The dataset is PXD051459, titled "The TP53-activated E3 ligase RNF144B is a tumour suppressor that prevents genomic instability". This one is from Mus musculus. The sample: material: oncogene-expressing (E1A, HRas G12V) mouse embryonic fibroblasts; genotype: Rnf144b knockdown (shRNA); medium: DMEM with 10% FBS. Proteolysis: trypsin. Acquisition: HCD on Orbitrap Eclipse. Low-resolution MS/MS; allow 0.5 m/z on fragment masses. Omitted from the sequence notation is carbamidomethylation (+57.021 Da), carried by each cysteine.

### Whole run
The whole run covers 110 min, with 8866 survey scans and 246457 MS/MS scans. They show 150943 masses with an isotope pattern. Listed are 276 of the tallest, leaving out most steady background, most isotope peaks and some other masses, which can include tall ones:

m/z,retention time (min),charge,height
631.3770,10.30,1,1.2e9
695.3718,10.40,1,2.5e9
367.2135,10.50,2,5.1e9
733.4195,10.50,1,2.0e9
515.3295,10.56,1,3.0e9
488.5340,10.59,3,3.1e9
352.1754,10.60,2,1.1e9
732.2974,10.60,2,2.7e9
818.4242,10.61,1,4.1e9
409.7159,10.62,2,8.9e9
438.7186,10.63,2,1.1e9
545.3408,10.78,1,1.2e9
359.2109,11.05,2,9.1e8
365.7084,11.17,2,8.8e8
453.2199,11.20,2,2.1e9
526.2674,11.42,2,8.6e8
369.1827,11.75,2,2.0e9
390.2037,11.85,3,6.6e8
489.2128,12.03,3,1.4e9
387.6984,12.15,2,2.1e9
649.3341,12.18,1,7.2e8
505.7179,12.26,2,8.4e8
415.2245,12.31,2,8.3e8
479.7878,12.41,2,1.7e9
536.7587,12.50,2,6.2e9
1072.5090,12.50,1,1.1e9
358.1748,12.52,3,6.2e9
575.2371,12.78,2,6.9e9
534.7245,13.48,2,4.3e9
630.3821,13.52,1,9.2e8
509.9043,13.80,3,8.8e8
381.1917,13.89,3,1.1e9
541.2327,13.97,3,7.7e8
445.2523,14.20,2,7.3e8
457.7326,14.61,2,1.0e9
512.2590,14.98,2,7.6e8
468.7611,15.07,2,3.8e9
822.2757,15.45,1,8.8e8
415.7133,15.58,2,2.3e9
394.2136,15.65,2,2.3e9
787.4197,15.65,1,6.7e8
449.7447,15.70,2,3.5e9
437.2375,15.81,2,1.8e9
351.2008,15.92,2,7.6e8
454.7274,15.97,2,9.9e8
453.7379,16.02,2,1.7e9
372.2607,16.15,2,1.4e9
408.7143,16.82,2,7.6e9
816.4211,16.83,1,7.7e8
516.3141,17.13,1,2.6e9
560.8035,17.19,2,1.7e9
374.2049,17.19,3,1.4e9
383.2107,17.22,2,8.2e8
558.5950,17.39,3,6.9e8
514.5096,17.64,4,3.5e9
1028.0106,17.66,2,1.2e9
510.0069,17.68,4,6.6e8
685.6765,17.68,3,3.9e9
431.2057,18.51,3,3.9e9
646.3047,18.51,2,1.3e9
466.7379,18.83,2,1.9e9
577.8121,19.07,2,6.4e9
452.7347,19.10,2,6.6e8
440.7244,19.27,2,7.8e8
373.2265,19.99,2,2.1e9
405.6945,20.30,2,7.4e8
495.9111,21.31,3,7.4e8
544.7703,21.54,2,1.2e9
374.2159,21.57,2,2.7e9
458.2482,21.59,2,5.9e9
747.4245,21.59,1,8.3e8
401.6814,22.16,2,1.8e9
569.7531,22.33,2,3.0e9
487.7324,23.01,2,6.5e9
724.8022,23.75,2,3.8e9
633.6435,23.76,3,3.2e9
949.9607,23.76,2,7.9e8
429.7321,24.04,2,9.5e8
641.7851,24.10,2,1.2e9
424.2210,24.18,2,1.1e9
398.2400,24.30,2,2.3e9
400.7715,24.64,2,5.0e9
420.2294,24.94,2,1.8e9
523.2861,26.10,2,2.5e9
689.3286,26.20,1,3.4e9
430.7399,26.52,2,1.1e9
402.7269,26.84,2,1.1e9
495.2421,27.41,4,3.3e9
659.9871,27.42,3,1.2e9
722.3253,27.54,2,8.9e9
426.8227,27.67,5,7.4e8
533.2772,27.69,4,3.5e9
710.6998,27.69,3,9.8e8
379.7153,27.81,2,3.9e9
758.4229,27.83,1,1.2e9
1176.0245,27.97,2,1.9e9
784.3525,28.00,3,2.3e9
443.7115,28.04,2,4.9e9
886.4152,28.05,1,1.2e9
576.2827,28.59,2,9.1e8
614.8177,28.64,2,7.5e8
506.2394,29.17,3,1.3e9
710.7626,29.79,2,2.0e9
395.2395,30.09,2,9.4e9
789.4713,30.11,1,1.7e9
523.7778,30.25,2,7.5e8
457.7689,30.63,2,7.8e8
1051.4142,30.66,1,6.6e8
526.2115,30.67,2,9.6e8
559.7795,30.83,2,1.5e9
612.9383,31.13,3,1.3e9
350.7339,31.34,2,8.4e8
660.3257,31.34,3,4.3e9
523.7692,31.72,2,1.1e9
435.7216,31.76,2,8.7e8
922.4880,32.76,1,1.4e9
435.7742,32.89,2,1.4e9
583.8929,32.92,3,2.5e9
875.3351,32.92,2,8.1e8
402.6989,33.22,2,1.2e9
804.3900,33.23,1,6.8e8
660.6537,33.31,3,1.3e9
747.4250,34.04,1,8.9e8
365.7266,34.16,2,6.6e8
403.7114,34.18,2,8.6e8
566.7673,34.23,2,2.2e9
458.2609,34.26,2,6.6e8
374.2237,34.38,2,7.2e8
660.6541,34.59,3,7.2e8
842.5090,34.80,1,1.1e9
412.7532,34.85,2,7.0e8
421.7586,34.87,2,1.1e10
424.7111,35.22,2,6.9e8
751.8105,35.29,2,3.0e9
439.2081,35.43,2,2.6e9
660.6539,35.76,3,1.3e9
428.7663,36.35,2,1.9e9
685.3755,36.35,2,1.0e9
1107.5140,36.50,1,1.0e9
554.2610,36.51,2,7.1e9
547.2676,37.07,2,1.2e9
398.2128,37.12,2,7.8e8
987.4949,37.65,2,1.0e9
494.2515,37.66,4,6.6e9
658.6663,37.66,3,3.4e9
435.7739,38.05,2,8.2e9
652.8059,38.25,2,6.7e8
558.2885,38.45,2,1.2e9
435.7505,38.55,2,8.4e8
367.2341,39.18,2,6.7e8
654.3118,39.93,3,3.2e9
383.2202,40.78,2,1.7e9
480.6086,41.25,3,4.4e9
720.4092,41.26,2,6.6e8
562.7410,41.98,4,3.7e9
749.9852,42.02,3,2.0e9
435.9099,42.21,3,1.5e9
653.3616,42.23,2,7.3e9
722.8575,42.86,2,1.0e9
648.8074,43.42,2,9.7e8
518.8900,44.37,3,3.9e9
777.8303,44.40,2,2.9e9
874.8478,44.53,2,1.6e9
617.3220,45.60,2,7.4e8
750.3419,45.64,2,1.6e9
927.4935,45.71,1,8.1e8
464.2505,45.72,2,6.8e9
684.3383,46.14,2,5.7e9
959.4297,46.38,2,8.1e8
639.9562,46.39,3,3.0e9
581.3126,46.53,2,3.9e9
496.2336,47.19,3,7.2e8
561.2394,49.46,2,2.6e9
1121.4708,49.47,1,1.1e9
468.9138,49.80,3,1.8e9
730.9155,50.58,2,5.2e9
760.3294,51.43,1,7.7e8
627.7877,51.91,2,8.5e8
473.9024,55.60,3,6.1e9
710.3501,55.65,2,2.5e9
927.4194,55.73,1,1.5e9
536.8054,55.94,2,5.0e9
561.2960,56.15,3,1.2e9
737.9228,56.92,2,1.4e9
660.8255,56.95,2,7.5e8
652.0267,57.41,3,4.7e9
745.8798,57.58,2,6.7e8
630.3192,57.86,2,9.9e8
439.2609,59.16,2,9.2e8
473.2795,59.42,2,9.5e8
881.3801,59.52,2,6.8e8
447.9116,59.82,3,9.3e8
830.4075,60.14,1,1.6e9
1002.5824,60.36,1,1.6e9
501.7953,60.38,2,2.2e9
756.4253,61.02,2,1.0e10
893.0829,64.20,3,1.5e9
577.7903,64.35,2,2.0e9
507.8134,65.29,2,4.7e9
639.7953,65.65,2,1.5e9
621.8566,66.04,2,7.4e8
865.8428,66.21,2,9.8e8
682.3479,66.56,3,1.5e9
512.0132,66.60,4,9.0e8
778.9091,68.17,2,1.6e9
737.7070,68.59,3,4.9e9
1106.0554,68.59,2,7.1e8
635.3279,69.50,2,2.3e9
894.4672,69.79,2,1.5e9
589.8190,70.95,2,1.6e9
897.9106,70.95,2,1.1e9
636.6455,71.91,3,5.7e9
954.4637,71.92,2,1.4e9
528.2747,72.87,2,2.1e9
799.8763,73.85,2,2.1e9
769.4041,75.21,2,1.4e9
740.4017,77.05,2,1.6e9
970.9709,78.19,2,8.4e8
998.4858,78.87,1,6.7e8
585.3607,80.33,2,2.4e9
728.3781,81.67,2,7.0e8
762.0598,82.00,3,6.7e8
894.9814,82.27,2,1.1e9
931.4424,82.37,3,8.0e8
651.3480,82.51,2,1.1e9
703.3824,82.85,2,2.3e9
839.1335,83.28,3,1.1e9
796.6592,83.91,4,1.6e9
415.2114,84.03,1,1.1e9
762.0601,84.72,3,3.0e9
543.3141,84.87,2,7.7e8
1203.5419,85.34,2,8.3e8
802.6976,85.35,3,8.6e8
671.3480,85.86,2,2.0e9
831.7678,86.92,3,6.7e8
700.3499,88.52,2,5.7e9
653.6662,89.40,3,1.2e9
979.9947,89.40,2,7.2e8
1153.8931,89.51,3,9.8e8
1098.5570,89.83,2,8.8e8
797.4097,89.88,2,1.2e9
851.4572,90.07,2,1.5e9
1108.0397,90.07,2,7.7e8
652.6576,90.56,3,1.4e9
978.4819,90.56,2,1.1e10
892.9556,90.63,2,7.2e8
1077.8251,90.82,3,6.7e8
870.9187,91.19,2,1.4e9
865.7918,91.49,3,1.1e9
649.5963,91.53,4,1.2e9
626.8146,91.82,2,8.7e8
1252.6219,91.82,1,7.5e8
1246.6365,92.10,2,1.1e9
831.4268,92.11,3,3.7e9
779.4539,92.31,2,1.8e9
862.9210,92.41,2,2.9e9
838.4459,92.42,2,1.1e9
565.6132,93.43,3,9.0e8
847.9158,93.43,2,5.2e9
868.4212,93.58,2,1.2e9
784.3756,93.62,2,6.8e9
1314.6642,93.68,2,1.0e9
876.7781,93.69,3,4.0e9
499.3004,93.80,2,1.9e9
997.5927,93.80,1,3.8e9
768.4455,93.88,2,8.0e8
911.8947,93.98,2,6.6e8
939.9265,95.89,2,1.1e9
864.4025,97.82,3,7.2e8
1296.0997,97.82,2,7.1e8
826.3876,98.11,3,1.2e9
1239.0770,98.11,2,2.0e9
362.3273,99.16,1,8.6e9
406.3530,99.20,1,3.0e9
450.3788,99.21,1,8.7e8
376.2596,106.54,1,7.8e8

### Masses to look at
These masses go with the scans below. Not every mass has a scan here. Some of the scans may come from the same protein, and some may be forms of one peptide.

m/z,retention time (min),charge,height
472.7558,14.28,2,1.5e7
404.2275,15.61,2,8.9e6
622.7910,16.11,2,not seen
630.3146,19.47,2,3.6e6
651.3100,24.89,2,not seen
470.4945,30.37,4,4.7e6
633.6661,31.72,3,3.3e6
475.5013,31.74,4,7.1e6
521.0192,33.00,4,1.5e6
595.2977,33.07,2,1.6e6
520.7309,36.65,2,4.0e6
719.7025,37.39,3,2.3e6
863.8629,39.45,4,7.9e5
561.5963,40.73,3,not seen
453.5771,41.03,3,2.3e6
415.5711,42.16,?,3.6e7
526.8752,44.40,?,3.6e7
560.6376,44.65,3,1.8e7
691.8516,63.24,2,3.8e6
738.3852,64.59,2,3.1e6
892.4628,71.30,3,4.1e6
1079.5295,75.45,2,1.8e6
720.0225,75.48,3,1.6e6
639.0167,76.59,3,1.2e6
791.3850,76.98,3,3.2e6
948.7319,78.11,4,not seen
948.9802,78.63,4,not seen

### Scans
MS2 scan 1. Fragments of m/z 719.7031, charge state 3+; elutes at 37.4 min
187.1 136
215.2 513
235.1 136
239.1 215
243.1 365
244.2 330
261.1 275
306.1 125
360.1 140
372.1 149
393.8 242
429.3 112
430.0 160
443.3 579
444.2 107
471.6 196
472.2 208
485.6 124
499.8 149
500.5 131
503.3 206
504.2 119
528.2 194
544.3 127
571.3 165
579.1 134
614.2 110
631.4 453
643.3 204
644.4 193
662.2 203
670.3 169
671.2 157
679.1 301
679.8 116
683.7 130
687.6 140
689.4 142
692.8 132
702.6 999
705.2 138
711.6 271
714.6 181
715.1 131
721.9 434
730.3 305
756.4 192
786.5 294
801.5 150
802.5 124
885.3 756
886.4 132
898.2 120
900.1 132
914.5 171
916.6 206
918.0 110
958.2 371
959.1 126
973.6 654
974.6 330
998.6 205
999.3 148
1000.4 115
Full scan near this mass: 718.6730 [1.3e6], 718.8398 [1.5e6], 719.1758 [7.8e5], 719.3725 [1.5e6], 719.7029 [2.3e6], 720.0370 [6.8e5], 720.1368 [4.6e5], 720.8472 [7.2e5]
Fragment assignments:
885.3  b8
973.6  y9
443.3  b8^2+
215.2  a2
631.4  y5
721.9  y14^2+
958.2  y18^2+
243.1  b2
974.6  y9 iso1
730.3  y6
679.1  b13^2+
786.5  b7
261.1  y2
393.8  b7^2+
239.1  b4^2+
503.3  y4
916.6  y8
998.6  b9
528.2  b10^2+
714.6  b14^2+
801.5  y7
499.8  b9^2+
886.4  b8 iso1
614.2  b5
Likeliest peptide: IEPHHTAVLGEGDAVQLENK (prob. 99%)

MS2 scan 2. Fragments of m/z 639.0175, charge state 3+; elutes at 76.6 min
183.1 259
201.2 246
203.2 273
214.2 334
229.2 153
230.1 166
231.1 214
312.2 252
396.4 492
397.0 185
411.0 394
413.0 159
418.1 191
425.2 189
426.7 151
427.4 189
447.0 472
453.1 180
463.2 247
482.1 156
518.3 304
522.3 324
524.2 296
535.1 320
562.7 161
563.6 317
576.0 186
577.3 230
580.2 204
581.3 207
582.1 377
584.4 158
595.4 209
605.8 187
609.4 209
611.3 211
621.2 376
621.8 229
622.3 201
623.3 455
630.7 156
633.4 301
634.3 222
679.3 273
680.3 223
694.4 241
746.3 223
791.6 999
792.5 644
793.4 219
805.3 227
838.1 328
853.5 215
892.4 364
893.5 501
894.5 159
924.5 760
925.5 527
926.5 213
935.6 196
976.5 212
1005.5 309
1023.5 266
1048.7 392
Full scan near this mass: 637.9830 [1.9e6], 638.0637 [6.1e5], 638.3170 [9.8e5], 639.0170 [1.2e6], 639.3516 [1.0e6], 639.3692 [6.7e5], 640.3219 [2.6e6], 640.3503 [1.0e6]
Fragment assignments:
791.6  y7
924.5  b8
792.5  y7 iso1
925.5  b8 iso1
396.4  y7^2+
447.0  y8^2+
623.3  b5
411.0  b3
892.4  y8
524.2  y4 or b4
1023.5  b9
312.2  b5^2+
463.2  b8^2+
694.4  y6
853.5  b7
611.3  b11^2+
581.3  y5
427.4  b7^2+
562.7  b10^2+
Likeliest peptide: CLHIVTEAVTPLGTYLK (prob. 99%)

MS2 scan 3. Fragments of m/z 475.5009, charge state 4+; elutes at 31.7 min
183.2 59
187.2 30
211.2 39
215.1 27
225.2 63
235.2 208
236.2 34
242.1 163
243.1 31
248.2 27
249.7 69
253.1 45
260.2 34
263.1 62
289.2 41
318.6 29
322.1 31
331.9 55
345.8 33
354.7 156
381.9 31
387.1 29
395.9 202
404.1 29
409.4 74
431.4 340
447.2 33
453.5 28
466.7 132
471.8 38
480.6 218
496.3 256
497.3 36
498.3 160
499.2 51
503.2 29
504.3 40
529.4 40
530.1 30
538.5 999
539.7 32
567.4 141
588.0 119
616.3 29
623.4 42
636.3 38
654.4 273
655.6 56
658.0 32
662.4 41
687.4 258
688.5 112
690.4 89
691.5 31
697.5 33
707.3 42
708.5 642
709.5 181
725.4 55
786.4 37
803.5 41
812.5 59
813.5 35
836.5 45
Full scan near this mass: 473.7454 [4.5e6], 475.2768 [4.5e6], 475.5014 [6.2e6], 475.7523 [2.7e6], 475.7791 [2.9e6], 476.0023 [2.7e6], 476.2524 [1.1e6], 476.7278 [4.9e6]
Fragment assignments:
538.5  b10^2+
708.5  y7-NH3
431.4  b8^2+
654.4  y6
496.3  y4
395.9  b7^2+
709.5  y7-NH3 iso1
567.4  y5
588.0  b11^2+
409.4  y3
725.4  y7
662.4  b6
504.3  b4
497.3  y4 iso1
322.1  y2
Likeliest peptide: RPLHSAQAVDVASASSFR (prob. 99%)

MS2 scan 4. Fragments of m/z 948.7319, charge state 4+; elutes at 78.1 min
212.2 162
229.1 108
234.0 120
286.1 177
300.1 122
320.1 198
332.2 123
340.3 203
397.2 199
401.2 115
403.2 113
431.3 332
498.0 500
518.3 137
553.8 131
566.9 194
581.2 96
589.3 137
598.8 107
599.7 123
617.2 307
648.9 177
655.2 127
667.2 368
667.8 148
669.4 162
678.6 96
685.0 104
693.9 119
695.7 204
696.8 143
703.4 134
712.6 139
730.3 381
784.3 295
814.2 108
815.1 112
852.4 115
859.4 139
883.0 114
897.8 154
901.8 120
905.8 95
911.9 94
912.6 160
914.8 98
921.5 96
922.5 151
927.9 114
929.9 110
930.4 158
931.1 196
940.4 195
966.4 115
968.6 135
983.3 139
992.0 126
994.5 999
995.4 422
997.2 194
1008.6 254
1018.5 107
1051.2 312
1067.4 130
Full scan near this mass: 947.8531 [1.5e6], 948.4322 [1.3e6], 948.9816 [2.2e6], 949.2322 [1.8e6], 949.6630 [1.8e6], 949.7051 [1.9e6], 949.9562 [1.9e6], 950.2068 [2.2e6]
Fragment assignments:
994.5  y9
498.0  y9^2+
995.4  y9 iso1
1051.2  b20^2+
784.3  y7
320.1  b3
669.4  y6
Likeliest peptide: GDFFPPERPQQLPHGLGGIGMGLGPGGQPIDANHLSK (prob. 90%)

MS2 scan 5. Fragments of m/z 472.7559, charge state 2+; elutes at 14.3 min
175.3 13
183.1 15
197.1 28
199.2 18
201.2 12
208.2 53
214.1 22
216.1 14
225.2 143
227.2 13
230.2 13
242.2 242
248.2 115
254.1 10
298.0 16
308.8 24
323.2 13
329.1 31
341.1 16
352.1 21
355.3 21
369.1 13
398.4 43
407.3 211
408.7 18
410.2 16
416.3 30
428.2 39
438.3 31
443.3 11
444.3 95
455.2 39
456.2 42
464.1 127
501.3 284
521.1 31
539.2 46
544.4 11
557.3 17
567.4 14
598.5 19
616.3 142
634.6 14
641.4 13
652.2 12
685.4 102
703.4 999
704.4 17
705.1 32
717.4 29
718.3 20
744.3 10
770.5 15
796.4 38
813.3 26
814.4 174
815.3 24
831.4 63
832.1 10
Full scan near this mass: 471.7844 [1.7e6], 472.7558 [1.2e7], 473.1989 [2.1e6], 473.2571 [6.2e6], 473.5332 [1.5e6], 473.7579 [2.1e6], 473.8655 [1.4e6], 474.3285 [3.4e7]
Fragment assignments:
703.4  y7
501.3  y5
242.2  b2
407.3  y8-H2O^2+
814.4  y8-NH3
225.2  b2-NH3
616.3  y6
248.2  y2
685.4  y7-H2O
444.3  y4
831.4  y8
813.3  y8-H2O
308.8  y6^2+
815.3  y8-NH3 iso1
214.1  a2
352.1  y7^2+
704.4  y7 iso1
Likeliest peptide: LQSN(+0.98)GPVTK (prob. 98%)

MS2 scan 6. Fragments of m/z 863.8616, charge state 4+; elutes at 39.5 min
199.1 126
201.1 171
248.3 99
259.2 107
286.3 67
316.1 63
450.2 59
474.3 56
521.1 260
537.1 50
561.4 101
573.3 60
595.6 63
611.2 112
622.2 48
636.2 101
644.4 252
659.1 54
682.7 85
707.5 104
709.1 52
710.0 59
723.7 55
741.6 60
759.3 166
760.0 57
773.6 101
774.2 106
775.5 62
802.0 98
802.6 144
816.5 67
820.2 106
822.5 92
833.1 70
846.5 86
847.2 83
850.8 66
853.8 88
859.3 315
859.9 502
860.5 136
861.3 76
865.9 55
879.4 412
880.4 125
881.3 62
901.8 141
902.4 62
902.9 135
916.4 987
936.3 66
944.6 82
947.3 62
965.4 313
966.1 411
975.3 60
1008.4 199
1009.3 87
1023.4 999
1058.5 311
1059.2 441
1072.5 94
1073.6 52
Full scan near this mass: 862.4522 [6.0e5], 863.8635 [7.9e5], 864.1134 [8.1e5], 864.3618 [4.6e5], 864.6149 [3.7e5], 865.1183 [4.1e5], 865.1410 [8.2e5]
Fragment assignments:
1023.4  b17^2+
879.4  y9
965.4  b16^2+
1058.5  b18^2+
521.1  y5
1008.4  y10
759.3  b6
802.6  b13^2+
199.1  b2-NH3
880.4  y9 iso1
611.2  b15^3+
707.5  y7
636.2  y6
248.3  y2
822.5  y8
1009.3  y10 iso1
682.7  b17^3+
450.2  y4
Likeliest peptide: SQREEERDEEEEGNIVDAEAEEGDADASDTK (prob. 99%)

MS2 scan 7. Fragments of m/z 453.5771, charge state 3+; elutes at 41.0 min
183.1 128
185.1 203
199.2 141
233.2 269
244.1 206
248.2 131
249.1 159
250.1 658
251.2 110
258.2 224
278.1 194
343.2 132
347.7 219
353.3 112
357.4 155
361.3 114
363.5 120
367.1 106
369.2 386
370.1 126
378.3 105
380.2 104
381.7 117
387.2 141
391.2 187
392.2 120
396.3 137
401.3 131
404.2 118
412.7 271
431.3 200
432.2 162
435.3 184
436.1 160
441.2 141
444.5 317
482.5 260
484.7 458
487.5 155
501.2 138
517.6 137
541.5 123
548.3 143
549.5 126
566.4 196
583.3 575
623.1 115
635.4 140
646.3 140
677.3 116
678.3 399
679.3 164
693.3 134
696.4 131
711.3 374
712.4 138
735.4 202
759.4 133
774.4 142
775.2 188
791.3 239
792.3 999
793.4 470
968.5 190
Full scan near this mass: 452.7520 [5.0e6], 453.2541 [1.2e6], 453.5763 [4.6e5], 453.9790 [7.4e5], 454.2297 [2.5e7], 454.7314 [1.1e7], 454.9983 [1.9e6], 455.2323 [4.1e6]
Fragment assignments:
250.1  a2
583.3  y5
484.7  y9^2+
369.2  y3
711.3  y6
412.7  y7^2+
278.1  b2
968.5  y9
391.2  b3
441.2  y8^2+
712.4  y6 iso1
370.1  y3 iso1
541.5  y10^2+
623.1  y11^2+
Likeliest peptide: NYISGIQTIGHR (prob. 99%)

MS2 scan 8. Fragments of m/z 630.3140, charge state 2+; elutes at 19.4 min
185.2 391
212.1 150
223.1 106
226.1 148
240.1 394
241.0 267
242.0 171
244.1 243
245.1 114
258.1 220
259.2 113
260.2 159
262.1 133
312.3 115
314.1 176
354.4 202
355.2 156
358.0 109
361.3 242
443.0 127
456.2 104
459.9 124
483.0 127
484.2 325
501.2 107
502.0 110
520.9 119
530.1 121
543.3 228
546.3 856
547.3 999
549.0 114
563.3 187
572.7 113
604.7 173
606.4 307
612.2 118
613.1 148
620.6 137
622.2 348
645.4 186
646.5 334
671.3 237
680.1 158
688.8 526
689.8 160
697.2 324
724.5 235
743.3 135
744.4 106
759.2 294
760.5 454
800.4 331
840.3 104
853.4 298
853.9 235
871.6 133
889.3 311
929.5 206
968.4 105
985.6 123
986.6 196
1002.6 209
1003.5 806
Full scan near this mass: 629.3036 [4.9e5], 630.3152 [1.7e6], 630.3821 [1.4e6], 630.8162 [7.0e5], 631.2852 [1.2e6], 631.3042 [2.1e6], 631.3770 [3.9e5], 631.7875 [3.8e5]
Fragment assignments:
546.3  y5
240.1  b2-H2O
484.2  b4-NH3
361.3  y3
258.1  b2
1002.6  y9
645.4  y6
260.2  y2
501.2  b4
Likeliest peptide: EQNENVGQTLK (prob. 99%)

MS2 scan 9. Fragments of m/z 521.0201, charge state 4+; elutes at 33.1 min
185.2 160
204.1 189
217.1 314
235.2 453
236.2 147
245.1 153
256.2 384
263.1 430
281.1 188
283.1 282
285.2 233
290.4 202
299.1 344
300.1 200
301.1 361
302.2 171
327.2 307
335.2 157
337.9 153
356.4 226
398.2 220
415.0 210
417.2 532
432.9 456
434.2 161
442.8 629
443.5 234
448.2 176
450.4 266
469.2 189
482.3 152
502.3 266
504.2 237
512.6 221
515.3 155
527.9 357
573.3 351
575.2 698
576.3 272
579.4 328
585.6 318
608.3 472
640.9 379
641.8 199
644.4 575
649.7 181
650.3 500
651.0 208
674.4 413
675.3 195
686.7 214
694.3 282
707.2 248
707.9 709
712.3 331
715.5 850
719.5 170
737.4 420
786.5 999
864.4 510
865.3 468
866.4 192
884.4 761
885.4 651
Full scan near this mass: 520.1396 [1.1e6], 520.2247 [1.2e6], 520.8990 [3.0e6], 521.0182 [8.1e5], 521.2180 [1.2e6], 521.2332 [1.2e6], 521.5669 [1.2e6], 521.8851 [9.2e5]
Fragment assignments:
575.2  b5
864.4  y8
674.4  b6
579.4  y5
576.3  b5 iso1
504.2  b4
290.4  y5^2+
675.3  b6 iso1
337.9  b6^2+
482.3  y4
Likeliest peptide: RTDMAVQATGSVPSTPVAHR (prob. 90%)

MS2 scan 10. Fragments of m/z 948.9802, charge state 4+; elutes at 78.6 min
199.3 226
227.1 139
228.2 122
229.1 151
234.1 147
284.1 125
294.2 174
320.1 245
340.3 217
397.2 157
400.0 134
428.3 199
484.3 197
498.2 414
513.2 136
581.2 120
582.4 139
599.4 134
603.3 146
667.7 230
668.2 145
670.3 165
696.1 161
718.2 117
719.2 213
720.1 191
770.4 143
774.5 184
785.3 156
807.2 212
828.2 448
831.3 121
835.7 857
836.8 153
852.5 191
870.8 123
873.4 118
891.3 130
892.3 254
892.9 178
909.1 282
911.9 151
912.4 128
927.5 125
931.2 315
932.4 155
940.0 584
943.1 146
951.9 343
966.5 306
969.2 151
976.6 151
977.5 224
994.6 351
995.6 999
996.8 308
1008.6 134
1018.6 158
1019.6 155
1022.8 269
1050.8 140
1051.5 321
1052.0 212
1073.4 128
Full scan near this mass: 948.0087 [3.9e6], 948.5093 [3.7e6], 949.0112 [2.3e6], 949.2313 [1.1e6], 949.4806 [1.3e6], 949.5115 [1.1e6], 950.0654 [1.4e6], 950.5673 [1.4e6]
Compared with scan 4, this peptide measures about 0.99 Da heavier. The peaks in common include scan 4's b3, b20^2+ and y9^2+.
Fragment assignments:
995.6  y9
498.2  y9^2+
1051.5  b20^2+
996.8  y9 iso1
909.1  b16^2+
1022.8  b19^2+
320.1  b3
977.5  y9-H2O
484.3  y4
852.5  b15^2+
670.3  y6
785.3  y7
234.1  y2
599.4  y5
Likeliest peptide: GDFFPPERPQQLPHGLGGIGMGLGPGGQPIDAN(+0.98)HLSK (prob. 85%)

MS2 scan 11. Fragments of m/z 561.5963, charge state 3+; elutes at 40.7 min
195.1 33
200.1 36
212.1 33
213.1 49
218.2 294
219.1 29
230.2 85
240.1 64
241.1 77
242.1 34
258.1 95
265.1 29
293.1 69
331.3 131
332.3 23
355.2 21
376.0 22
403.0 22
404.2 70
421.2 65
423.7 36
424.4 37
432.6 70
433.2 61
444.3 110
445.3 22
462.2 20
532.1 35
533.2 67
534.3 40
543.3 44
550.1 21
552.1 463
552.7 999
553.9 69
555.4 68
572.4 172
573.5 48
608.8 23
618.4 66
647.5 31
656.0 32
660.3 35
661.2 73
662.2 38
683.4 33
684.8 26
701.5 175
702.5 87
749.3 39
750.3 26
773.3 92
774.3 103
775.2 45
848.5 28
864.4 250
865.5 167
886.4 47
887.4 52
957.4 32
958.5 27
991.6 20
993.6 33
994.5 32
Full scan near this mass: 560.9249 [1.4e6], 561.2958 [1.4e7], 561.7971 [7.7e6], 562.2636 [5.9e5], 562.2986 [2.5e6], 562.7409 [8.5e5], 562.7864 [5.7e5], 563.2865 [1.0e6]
Fragment assignments:
444.3  b5
258.1  b3
773.3  b8 or y7
230.2  a3
240.1  b3-H2O
656.0  y12^2+
445.3  b5 iso1
355.2  b4-H2O
Likeliest peptide: DAADAEEAHAEGLAR(+0.98)R (prob. 40%)

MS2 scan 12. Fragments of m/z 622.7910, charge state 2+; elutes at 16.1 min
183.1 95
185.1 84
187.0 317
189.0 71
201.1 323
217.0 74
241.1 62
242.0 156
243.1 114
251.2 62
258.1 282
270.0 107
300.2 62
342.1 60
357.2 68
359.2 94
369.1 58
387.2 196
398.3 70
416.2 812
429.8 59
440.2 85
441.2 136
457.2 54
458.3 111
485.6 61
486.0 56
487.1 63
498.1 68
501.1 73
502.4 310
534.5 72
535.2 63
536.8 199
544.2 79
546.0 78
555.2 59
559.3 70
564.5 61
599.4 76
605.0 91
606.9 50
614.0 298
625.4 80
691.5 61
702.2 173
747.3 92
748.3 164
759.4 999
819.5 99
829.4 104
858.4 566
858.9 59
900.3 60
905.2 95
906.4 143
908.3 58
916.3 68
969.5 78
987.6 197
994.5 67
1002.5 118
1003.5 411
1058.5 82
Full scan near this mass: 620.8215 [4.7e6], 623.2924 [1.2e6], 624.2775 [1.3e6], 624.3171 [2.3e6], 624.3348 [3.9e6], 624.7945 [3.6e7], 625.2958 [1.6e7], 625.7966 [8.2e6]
Fragment assignments:
759.4  y9
416.2  y4
858.4  y10
187.0  b2
614.0  precursor-H2O^2+
258.1  b3
987.6  y11
387.2  b4
702.2  y8
458.3  a5
829.4  b10
359.2  a4
1058.5  y12
544.2  y6
969.5  y11-H2O
398.3  y4-H2O
487.1  y5
429.8  y10^2+
369.1  b4-H2O
908.3  b11-H2O
Likeliest peptide: GEAEVGGTGAPGDK (prob. 99%)

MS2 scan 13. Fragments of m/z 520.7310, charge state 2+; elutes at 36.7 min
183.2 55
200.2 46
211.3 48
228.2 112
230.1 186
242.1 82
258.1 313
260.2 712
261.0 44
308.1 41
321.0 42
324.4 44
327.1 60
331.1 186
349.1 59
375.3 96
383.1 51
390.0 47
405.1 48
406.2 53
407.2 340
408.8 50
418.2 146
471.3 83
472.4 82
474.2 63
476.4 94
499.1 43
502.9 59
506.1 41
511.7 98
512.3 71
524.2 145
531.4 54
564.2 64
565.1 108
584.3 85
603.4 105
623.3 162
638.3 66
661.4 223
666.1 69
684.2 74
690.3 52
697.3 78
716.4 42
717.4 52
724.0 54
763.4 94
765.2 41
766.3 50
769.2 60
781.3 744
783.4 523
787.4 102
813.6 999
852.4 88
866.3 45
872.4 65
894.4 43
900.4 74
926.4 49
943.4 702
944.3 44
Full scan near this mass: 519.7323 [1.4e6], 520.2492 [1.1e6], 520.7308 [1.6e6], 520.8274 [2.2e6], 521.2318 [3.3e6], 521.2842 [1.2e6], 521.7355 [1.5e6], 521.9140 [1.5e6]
Fragment assignments:
781.3  b6
260.2  y2
943.4  y7
783.4  y6
258.1  b2
230.1  a2
623.3  y5
418.2  b3
565.1  b4
511.7  precursor-H2O^2+
375.3  y3
476.4  y4
763.4  b6-H2O
242.1  y2-H2O
766.3  y6-NH3
926.4  y7-NH3
866.3  a7
944.3  y7 iso1
894.4  b7
Likeliest peptide: PCCFTDLK (prob. 99%)

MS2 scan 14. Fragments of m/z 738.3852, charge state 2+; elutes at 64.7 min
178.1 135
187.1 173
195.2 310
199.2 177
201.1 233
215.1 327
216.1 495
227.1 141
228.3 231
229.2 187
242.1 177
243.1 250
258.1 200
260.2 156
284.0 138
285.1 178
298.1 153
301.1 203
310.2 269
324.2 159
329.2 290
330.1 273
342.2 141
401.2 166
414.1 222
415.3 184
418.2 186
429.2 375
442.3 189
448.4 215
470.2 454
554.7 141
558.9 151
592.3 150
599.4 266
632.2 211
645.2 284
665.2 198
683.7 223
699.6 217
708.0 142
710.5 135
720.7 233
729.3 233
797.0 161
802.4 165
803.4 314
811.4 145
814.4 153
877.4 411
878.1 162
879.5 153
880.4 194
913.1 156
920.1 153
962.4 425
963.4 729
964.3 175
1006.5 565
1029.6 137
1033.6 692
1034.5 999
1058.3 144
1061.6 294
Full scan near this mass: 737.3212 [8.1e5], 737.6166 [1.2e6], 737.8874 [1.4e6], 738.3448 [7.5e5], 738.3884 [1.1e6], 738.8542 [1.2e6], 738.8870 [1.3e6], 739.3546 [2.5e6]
Fragment assignments:
1006.5  y8
470.2  b4 or y4
877.4  y7 or b7
215.1  a2
599.4  y5 or b5
243.1  b2
729.3  precursor-H2O^2+
442.3  a4
324.2  b3-H2O
260.2  y2
342.2  b3
Likeliest peptide: ELVQEYDEPILK (prob. 99%)

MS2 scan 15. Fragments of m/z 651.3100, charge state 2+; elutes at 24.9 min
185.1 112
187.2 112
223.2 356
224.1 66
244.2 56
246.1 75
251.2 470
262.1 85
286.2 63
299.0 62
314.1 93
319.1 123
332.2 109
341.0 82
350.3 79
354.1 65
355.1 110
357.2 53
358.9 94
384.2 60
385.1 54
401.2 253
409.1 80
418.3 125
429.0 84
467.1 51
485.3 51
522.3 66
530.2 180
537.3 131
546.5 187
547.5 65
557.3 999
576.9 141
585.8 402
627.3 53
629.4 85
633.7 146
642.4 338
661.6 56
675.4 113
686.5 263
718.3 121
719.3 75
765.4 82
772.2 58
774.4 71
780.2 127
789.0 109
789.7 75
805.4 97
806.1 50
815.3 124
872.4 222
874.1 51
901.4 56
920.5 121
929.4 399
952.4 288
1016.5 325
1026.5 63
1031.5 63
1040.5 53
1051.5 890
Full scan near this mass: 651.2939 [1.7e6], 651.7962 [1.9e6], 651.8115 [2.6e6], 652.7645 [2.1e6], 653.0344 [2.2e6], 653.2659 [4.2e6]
Fragment assignments:
1051.5  y9
251.2  b2
223.2  a2
642.4  precursor-H2O^2+
952.4  y8
537.3  y4
780.2  y6
332.2  b3-H2O
262.1  y2
765.4  b7
409.1  y3
350.3  b3
522.3  b5
244.2  y2-H2O
1040.5  b9
Likeliest peptide: HLVGDQDQFDK (prob. 99%)

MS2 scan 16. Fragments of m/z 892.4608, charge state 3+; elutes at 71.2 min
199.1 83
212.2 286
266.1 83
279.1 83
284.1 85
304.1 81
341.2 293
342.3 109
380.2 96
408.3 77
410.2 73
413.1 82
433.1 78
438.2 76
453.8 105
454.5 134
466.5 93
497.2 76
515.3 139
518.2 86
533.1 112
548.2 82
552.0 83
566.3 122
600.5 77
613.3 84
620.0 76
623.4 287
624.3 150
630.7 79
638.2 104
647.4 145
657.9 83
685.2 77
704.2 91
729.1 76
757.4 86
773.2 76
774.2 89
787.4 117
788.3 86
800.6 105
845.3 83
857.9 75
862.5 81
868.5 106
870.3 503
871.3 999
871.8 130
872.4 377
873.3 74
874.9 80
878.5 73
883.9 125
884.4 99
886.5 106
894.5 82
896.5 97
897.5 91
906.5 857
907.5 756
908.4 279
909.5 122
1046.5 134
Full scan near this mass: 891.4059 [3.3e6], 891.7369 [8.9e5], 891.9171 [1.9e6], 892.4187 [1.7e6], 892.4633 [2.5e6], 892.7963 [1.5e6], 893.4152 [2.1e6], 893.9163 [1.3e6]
Fragment assignments: no ion series assigned
Likeliest peptide: no confident match

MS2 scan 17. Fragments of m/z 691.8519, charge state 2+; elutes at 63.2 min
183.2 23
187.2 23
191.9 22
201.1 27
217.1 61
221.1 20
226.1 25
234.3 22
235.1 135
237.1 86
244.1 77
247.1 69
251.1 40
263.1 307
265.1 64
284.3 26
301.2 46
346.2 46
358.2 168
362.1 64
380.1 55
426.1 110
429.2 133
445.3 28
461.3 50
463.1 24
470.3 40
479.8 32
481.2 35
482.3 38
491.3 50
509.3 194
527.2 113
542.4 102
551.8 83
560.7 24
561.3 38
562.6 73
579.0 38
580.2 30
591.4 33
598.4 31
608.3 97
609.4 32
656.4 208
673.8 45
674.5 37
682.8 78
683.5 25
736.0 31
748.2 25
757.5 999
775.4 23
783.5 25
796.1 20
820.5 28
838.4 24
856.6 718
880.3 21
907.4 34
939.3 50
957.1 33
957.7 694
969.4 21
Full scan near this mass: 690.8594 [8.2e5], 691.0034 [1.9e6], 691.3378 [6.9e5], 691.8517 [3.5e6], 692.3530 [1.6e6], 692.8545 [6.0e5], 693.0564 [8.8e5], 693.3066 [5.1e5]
Fragment assignments:
757.5  y8
856.6  y9
957.7  y10
263.1  b2
656.4  y7
509.3  b4-H2O
358.2  y4
235.1  a2
429.2  y5
527.2  b4
426.1  b3
542.4  y6
608.3  b5-H2O
551.8  y11-H2O^2+
244.1  y2
301.2  y3
609.4  b5-H2O iso1
598.4  a5
838.4  y9-H2O
Likeliest peptide: FDYTVTNLAGGPK (prob. 99%)

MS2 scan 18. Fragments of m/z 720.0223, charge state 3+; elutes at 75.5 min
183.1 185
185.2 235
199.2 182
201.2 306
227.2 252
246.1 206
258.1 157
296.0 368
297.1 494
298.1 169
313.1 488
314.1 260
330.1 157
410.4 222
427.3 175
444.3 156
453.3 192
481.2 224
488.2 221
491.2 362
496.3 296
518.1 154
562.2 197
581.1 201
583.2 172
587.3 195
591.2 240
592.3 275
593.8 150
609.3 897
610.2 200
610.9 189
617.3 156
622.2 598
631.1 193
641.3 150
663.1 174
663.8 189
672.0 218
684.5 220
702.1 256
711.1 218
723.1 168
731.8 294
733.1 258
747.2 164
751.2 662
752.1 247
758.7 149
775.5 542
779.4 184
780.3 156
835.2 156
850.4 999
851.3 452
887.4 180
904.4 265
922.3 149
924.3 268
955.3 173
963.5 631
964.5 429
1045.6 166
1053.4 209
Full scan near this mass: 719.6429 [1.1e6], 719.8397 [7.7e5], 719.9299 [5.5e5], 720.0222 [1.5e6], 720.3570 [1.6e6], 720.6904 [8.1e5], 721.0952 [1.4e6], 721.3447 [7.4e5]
Fragment assignments:
850.4  y8
609.3  b6
751.2  y7
963.5  y9
622.2  y6
775.5  y14^2+
313.1  b3
851.3  y8 iso1
964.5  y9 iso1
491.2  y5
592.3  b6-NH3
904.4  b9-H2O
752.1  y7 iso1
591.2  b6-H2O
481.2  b5
246.1  y5^2+
610.2  b6 iso1
562.2  y10^2+
258.1  y2-H2O
518.1  b10^2+
922.3  b9
Likeliest peptide: QALPAQPESLCIVEMGGTEK (prob. 99%)

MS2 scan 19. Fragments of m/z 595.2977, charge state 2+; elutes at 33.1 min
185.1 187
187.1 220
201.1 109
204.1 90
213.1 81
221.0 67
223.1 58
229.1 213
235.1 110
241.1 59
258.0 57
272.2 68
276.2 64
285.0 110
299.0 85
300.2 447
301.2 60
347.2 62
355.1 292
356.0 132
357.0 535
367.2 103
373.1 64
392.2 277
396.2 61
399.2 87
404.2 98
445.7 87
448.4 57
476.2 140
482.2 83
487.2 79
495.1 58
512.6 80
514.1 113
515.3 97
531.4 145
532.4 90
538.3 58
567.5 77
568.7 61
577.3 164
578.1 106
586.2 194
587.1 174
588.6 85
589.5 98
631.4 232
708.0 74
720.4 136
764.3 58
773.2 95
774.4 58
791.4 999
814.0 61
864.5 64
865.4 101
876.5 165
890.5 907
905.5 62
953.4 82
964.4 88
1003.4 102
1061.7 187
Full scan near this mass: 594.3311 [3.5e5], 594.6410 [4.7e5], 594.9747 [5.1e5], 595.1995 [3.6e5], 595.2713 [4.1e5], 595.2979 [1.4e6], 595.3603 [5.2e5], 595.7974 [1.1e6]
Fragment assignments:
791.4  y6
890.5  y7
300.2  b3
631.4  y5
187.1  b2
586.2  precursor-H2O^2+
404.2  y3
532.4  y4
399.2  b4
445.7  y7^2+
272.2  a3
276.2  y2
396.2  y6^2+
Likeliest peptide: DAIVCVQQEK (prob. 99%)

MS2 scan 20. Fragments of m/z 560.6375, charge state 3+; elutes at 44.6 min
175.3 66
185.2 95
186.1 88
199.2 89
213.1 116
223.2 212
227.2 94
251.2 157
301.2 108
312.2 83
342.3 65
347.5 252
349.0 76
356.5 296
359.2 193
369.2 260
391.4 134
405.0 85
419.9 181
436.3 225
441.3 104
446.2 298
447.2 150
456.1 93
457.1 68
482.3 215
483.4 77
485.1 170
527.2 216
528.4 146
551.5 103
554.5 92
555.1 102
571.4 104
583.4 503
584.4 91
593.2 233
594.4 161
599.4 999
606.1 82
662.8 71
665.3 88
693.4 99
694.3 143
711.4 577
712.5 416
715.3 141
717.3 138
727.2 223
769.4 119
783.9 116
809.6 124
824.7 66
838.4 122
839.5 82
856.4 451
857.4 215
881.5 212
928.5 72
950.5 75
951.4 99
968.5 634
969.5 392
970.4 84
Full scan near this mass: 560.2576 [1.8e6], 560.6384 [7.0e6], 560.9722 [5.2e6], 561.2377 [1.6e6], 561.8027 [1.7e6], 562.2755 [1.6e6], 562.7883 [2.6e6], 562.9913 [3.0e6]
Relative to scan 7, the neutral mass is about 321.18 Da heavier. Shared peaks include scan 7's y3, y5, y6, y8^2+ and y9. Shifted by that mass: that scan's b2 to 599.4 (b5 here).
Fragment assignments:
599.4  b5
968.5  y9
711.4  y6
583.4  y5
856.4  b8
369.2  y3
436.3  b4
482.3  y4
857.4  b8 iso1
223.2  a2
881.5  y8
419.9  b8-H2O^2+
251.2  b2
694.3  b6-H2O or y6-NH3
715.3  y13^2+
391.4  b7-H2O^2+
441.3  y8^2+
693.4  y6-H2O
185.2  y3^2+
584.4  y5 iso1
312.2  y2
483.4  y4 iso1
950.5  y9-H2O
175.3  y1
Likeliest peptide: HIANYISGIQTIGHR (prob. 99%)

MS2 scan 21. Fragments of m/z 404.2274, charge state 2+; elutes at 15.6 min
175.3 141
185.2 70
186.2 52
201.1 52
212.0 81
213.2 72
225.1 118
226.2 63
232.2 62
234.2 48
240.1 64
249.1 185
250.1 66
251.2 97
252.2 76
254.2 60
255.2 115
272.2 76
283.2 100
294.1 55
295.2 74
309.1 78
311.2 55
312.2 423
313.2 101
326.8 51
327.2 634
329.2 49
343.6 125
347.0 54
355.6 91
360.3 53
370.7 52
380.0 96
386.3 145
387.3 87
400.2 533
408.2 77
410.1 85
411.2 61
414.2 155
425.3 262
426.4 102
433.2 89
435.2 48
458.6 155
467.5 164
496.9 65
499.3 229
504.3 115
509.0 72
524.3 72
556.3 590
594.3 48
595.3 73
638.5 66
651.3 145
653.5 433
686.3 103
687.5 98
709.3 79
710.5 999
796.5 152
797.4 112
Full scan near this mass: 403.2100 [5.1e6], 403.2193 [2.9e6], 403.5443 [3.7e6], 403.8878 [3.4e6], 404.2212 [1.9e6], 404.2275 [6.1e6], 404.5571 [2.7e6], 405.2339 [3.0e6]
Fragment assignments:
710.5  y8
327.2  y7^2+
556.3  y6
400.2  y4
653.5  y7
499.3  y5
175.3  y1
255.2  y2-NH3
309.1  b4
408.2  b5
272.2  y2
254.2  y2-H2O
234.2  b3-H2O
Likeliest peptide: PGPGVGAPR (prob. 99%)

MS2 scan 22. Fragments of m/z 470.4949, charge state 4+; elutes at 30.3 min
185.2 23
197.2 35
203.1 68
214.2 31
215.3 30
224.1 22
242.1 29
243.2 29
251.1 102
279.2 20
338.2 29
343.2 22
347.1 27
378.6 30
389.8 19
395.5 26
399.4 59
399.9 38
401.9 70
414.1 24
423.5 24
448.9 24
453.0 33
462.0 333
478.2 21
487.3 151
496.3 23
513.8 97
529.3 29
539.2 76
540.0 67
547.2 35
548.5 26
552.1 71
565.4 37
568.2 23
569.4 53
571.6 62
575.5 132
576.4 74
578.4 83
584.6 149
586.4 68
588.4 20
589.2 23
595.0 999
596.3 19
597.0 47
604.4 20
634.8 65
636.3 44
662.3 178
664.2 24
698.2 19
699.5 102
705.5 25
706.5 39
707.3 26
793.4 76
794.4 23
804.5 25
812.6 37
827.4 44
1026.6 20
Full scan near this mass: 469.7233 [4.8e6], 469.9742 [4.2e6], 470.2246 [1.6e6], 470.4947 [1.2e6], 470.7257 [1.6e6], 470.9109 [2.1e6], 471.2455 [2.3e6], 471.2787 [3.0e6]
Fragment assignments: no ion series assigned
Likeliest peptide: none found

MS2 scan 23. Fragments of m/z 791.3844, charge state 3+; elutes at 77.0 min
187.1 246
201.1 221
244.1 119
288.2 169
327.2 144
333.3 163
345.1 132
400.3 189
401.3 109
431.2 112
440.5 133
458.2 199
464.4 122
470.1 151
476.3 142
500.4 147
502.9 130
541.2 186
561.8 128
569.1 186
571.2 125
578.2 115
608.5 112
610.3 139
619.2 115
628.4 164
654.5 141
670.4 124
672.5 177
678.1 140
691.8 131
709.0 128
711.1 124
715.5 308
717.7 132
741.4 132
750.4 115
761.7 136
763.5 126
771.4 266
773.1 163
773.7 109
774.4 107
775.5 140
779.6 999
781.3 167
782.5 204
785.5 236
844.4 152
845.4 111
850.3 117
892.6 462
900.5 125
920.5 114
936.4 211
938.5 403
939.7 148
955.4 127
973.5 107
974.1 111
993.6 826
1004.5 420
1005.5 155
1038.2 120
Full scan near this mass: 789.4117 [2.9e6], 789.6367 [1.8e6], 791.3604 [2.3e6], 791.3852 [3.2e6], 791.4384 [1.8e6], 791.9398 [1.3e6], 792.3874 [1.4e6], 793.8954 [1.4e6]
Fragment assignments:
1004.5  y8
938.5  b8
715.5  y6
785.5  precursor-H2O^3+
201.1  y3^2+
288.2  y2
628.4  y5
1005.5  y8 iso1
844.4  y7
500.4  y4
775.5  y13^2+
610.3  b11-H2O^2+ or y5-H2O
502.9  y8^2+
955.4  y16^2+
464.4  b4
920.5  b8-H2O
401.3  y3
Likeliest peptide: PRPIPDFDPDSMCESQVIIR (prob. 99%)

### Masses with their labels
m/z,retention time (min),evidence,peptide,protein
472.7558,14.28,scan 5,LQSN(+0.98)GPVTK,Nolc1
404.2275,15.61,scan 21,PGPGVGAPR,Ppp1r18
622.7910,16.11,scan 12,GEAEVGGTGAPGDK,Mrgbp
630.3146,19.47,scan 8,EQNENVGQTLK,Haus5
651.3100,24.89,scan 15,HLVGDQDQFDK,Rnpep
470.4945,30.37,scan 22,unassigned,-
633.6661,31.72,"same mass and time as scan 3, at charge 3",RPLHSAQAVDVASASSFR,Rnpep
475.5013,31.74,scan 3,RPLHSAQAVDVASASSFR,Rnpep
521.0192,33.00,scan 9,RTDMAVQATGSVPSTPVAHR,Nde1
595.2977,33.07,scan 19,DAIVCVQQEK,Rb1cc1
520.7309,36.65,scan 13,PCCFTDLK,Naa25
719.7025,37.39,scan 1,IEPHHTAVLGEGDAVQLENK,Pir
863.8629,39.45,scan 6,SQREEERDEEEEGNIVDAEAEEGDADASDTK,Polr1a
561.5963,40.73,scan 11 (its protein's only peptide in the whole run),DAADAEEAHAEGLAR(+0.98)R (only a guess),"Pja1, if the peptide is right (rests on one peptide)"
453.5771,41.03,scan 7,NYISGIQTIGHR,Sf3b3
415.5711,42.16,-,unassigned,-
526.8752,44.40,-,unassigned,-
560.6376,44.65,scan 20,HIANYISGIQTIGHR,Sf3b3
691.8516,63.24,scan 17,FDYTVTNLAGGPK,Acp6
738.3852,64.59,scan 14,ELVQEYDEPILK,Nap1l4
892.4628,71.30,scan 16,unassigned,-
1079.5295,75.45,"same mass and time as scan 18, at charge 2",QALPAQPESLCIVEMGGTEK,Sf3b3
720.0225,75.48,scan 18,QALPAQPESLCIVEMGGTEK,Sf3b3
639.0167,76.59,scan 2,CLHIVTEAVTPLGTYLK,Scyl1
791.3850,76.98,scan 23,PRPIPDFDPDSMCESQVIIR,Polr1a
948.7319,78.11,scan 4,GDFFPPERPQQLPHGLGGIGMGLGPGGQPIDANHLSK,Hnrnpm
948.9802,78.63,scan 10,GDFFPPERPQQLPHGLGGIGMGLGPGGQPIDAN(+0.98)HLSK,Hnrnpm

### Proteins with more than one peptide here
- Scans 3 and 15: 2 peptides of Aminopeptidase B (Rnpep, Q8VCT3). These scans cover residues 15-32 and 426-436 of its 650 residues.
- Scans 6 and 23: 2 peptides of DNA-directed RNA polymerase I subunit RPA1 (Polr1a, O35134). These scans cover residues 728-747 and 1393-1423 of its 1717 residues.
- Scans 7, 18 and 20: 3 peptides of Splicing factor 3B subunit 3 (Sf3b3, Q921M3). These scans cover residues 631-650 and 985-999 of its 1217 residues.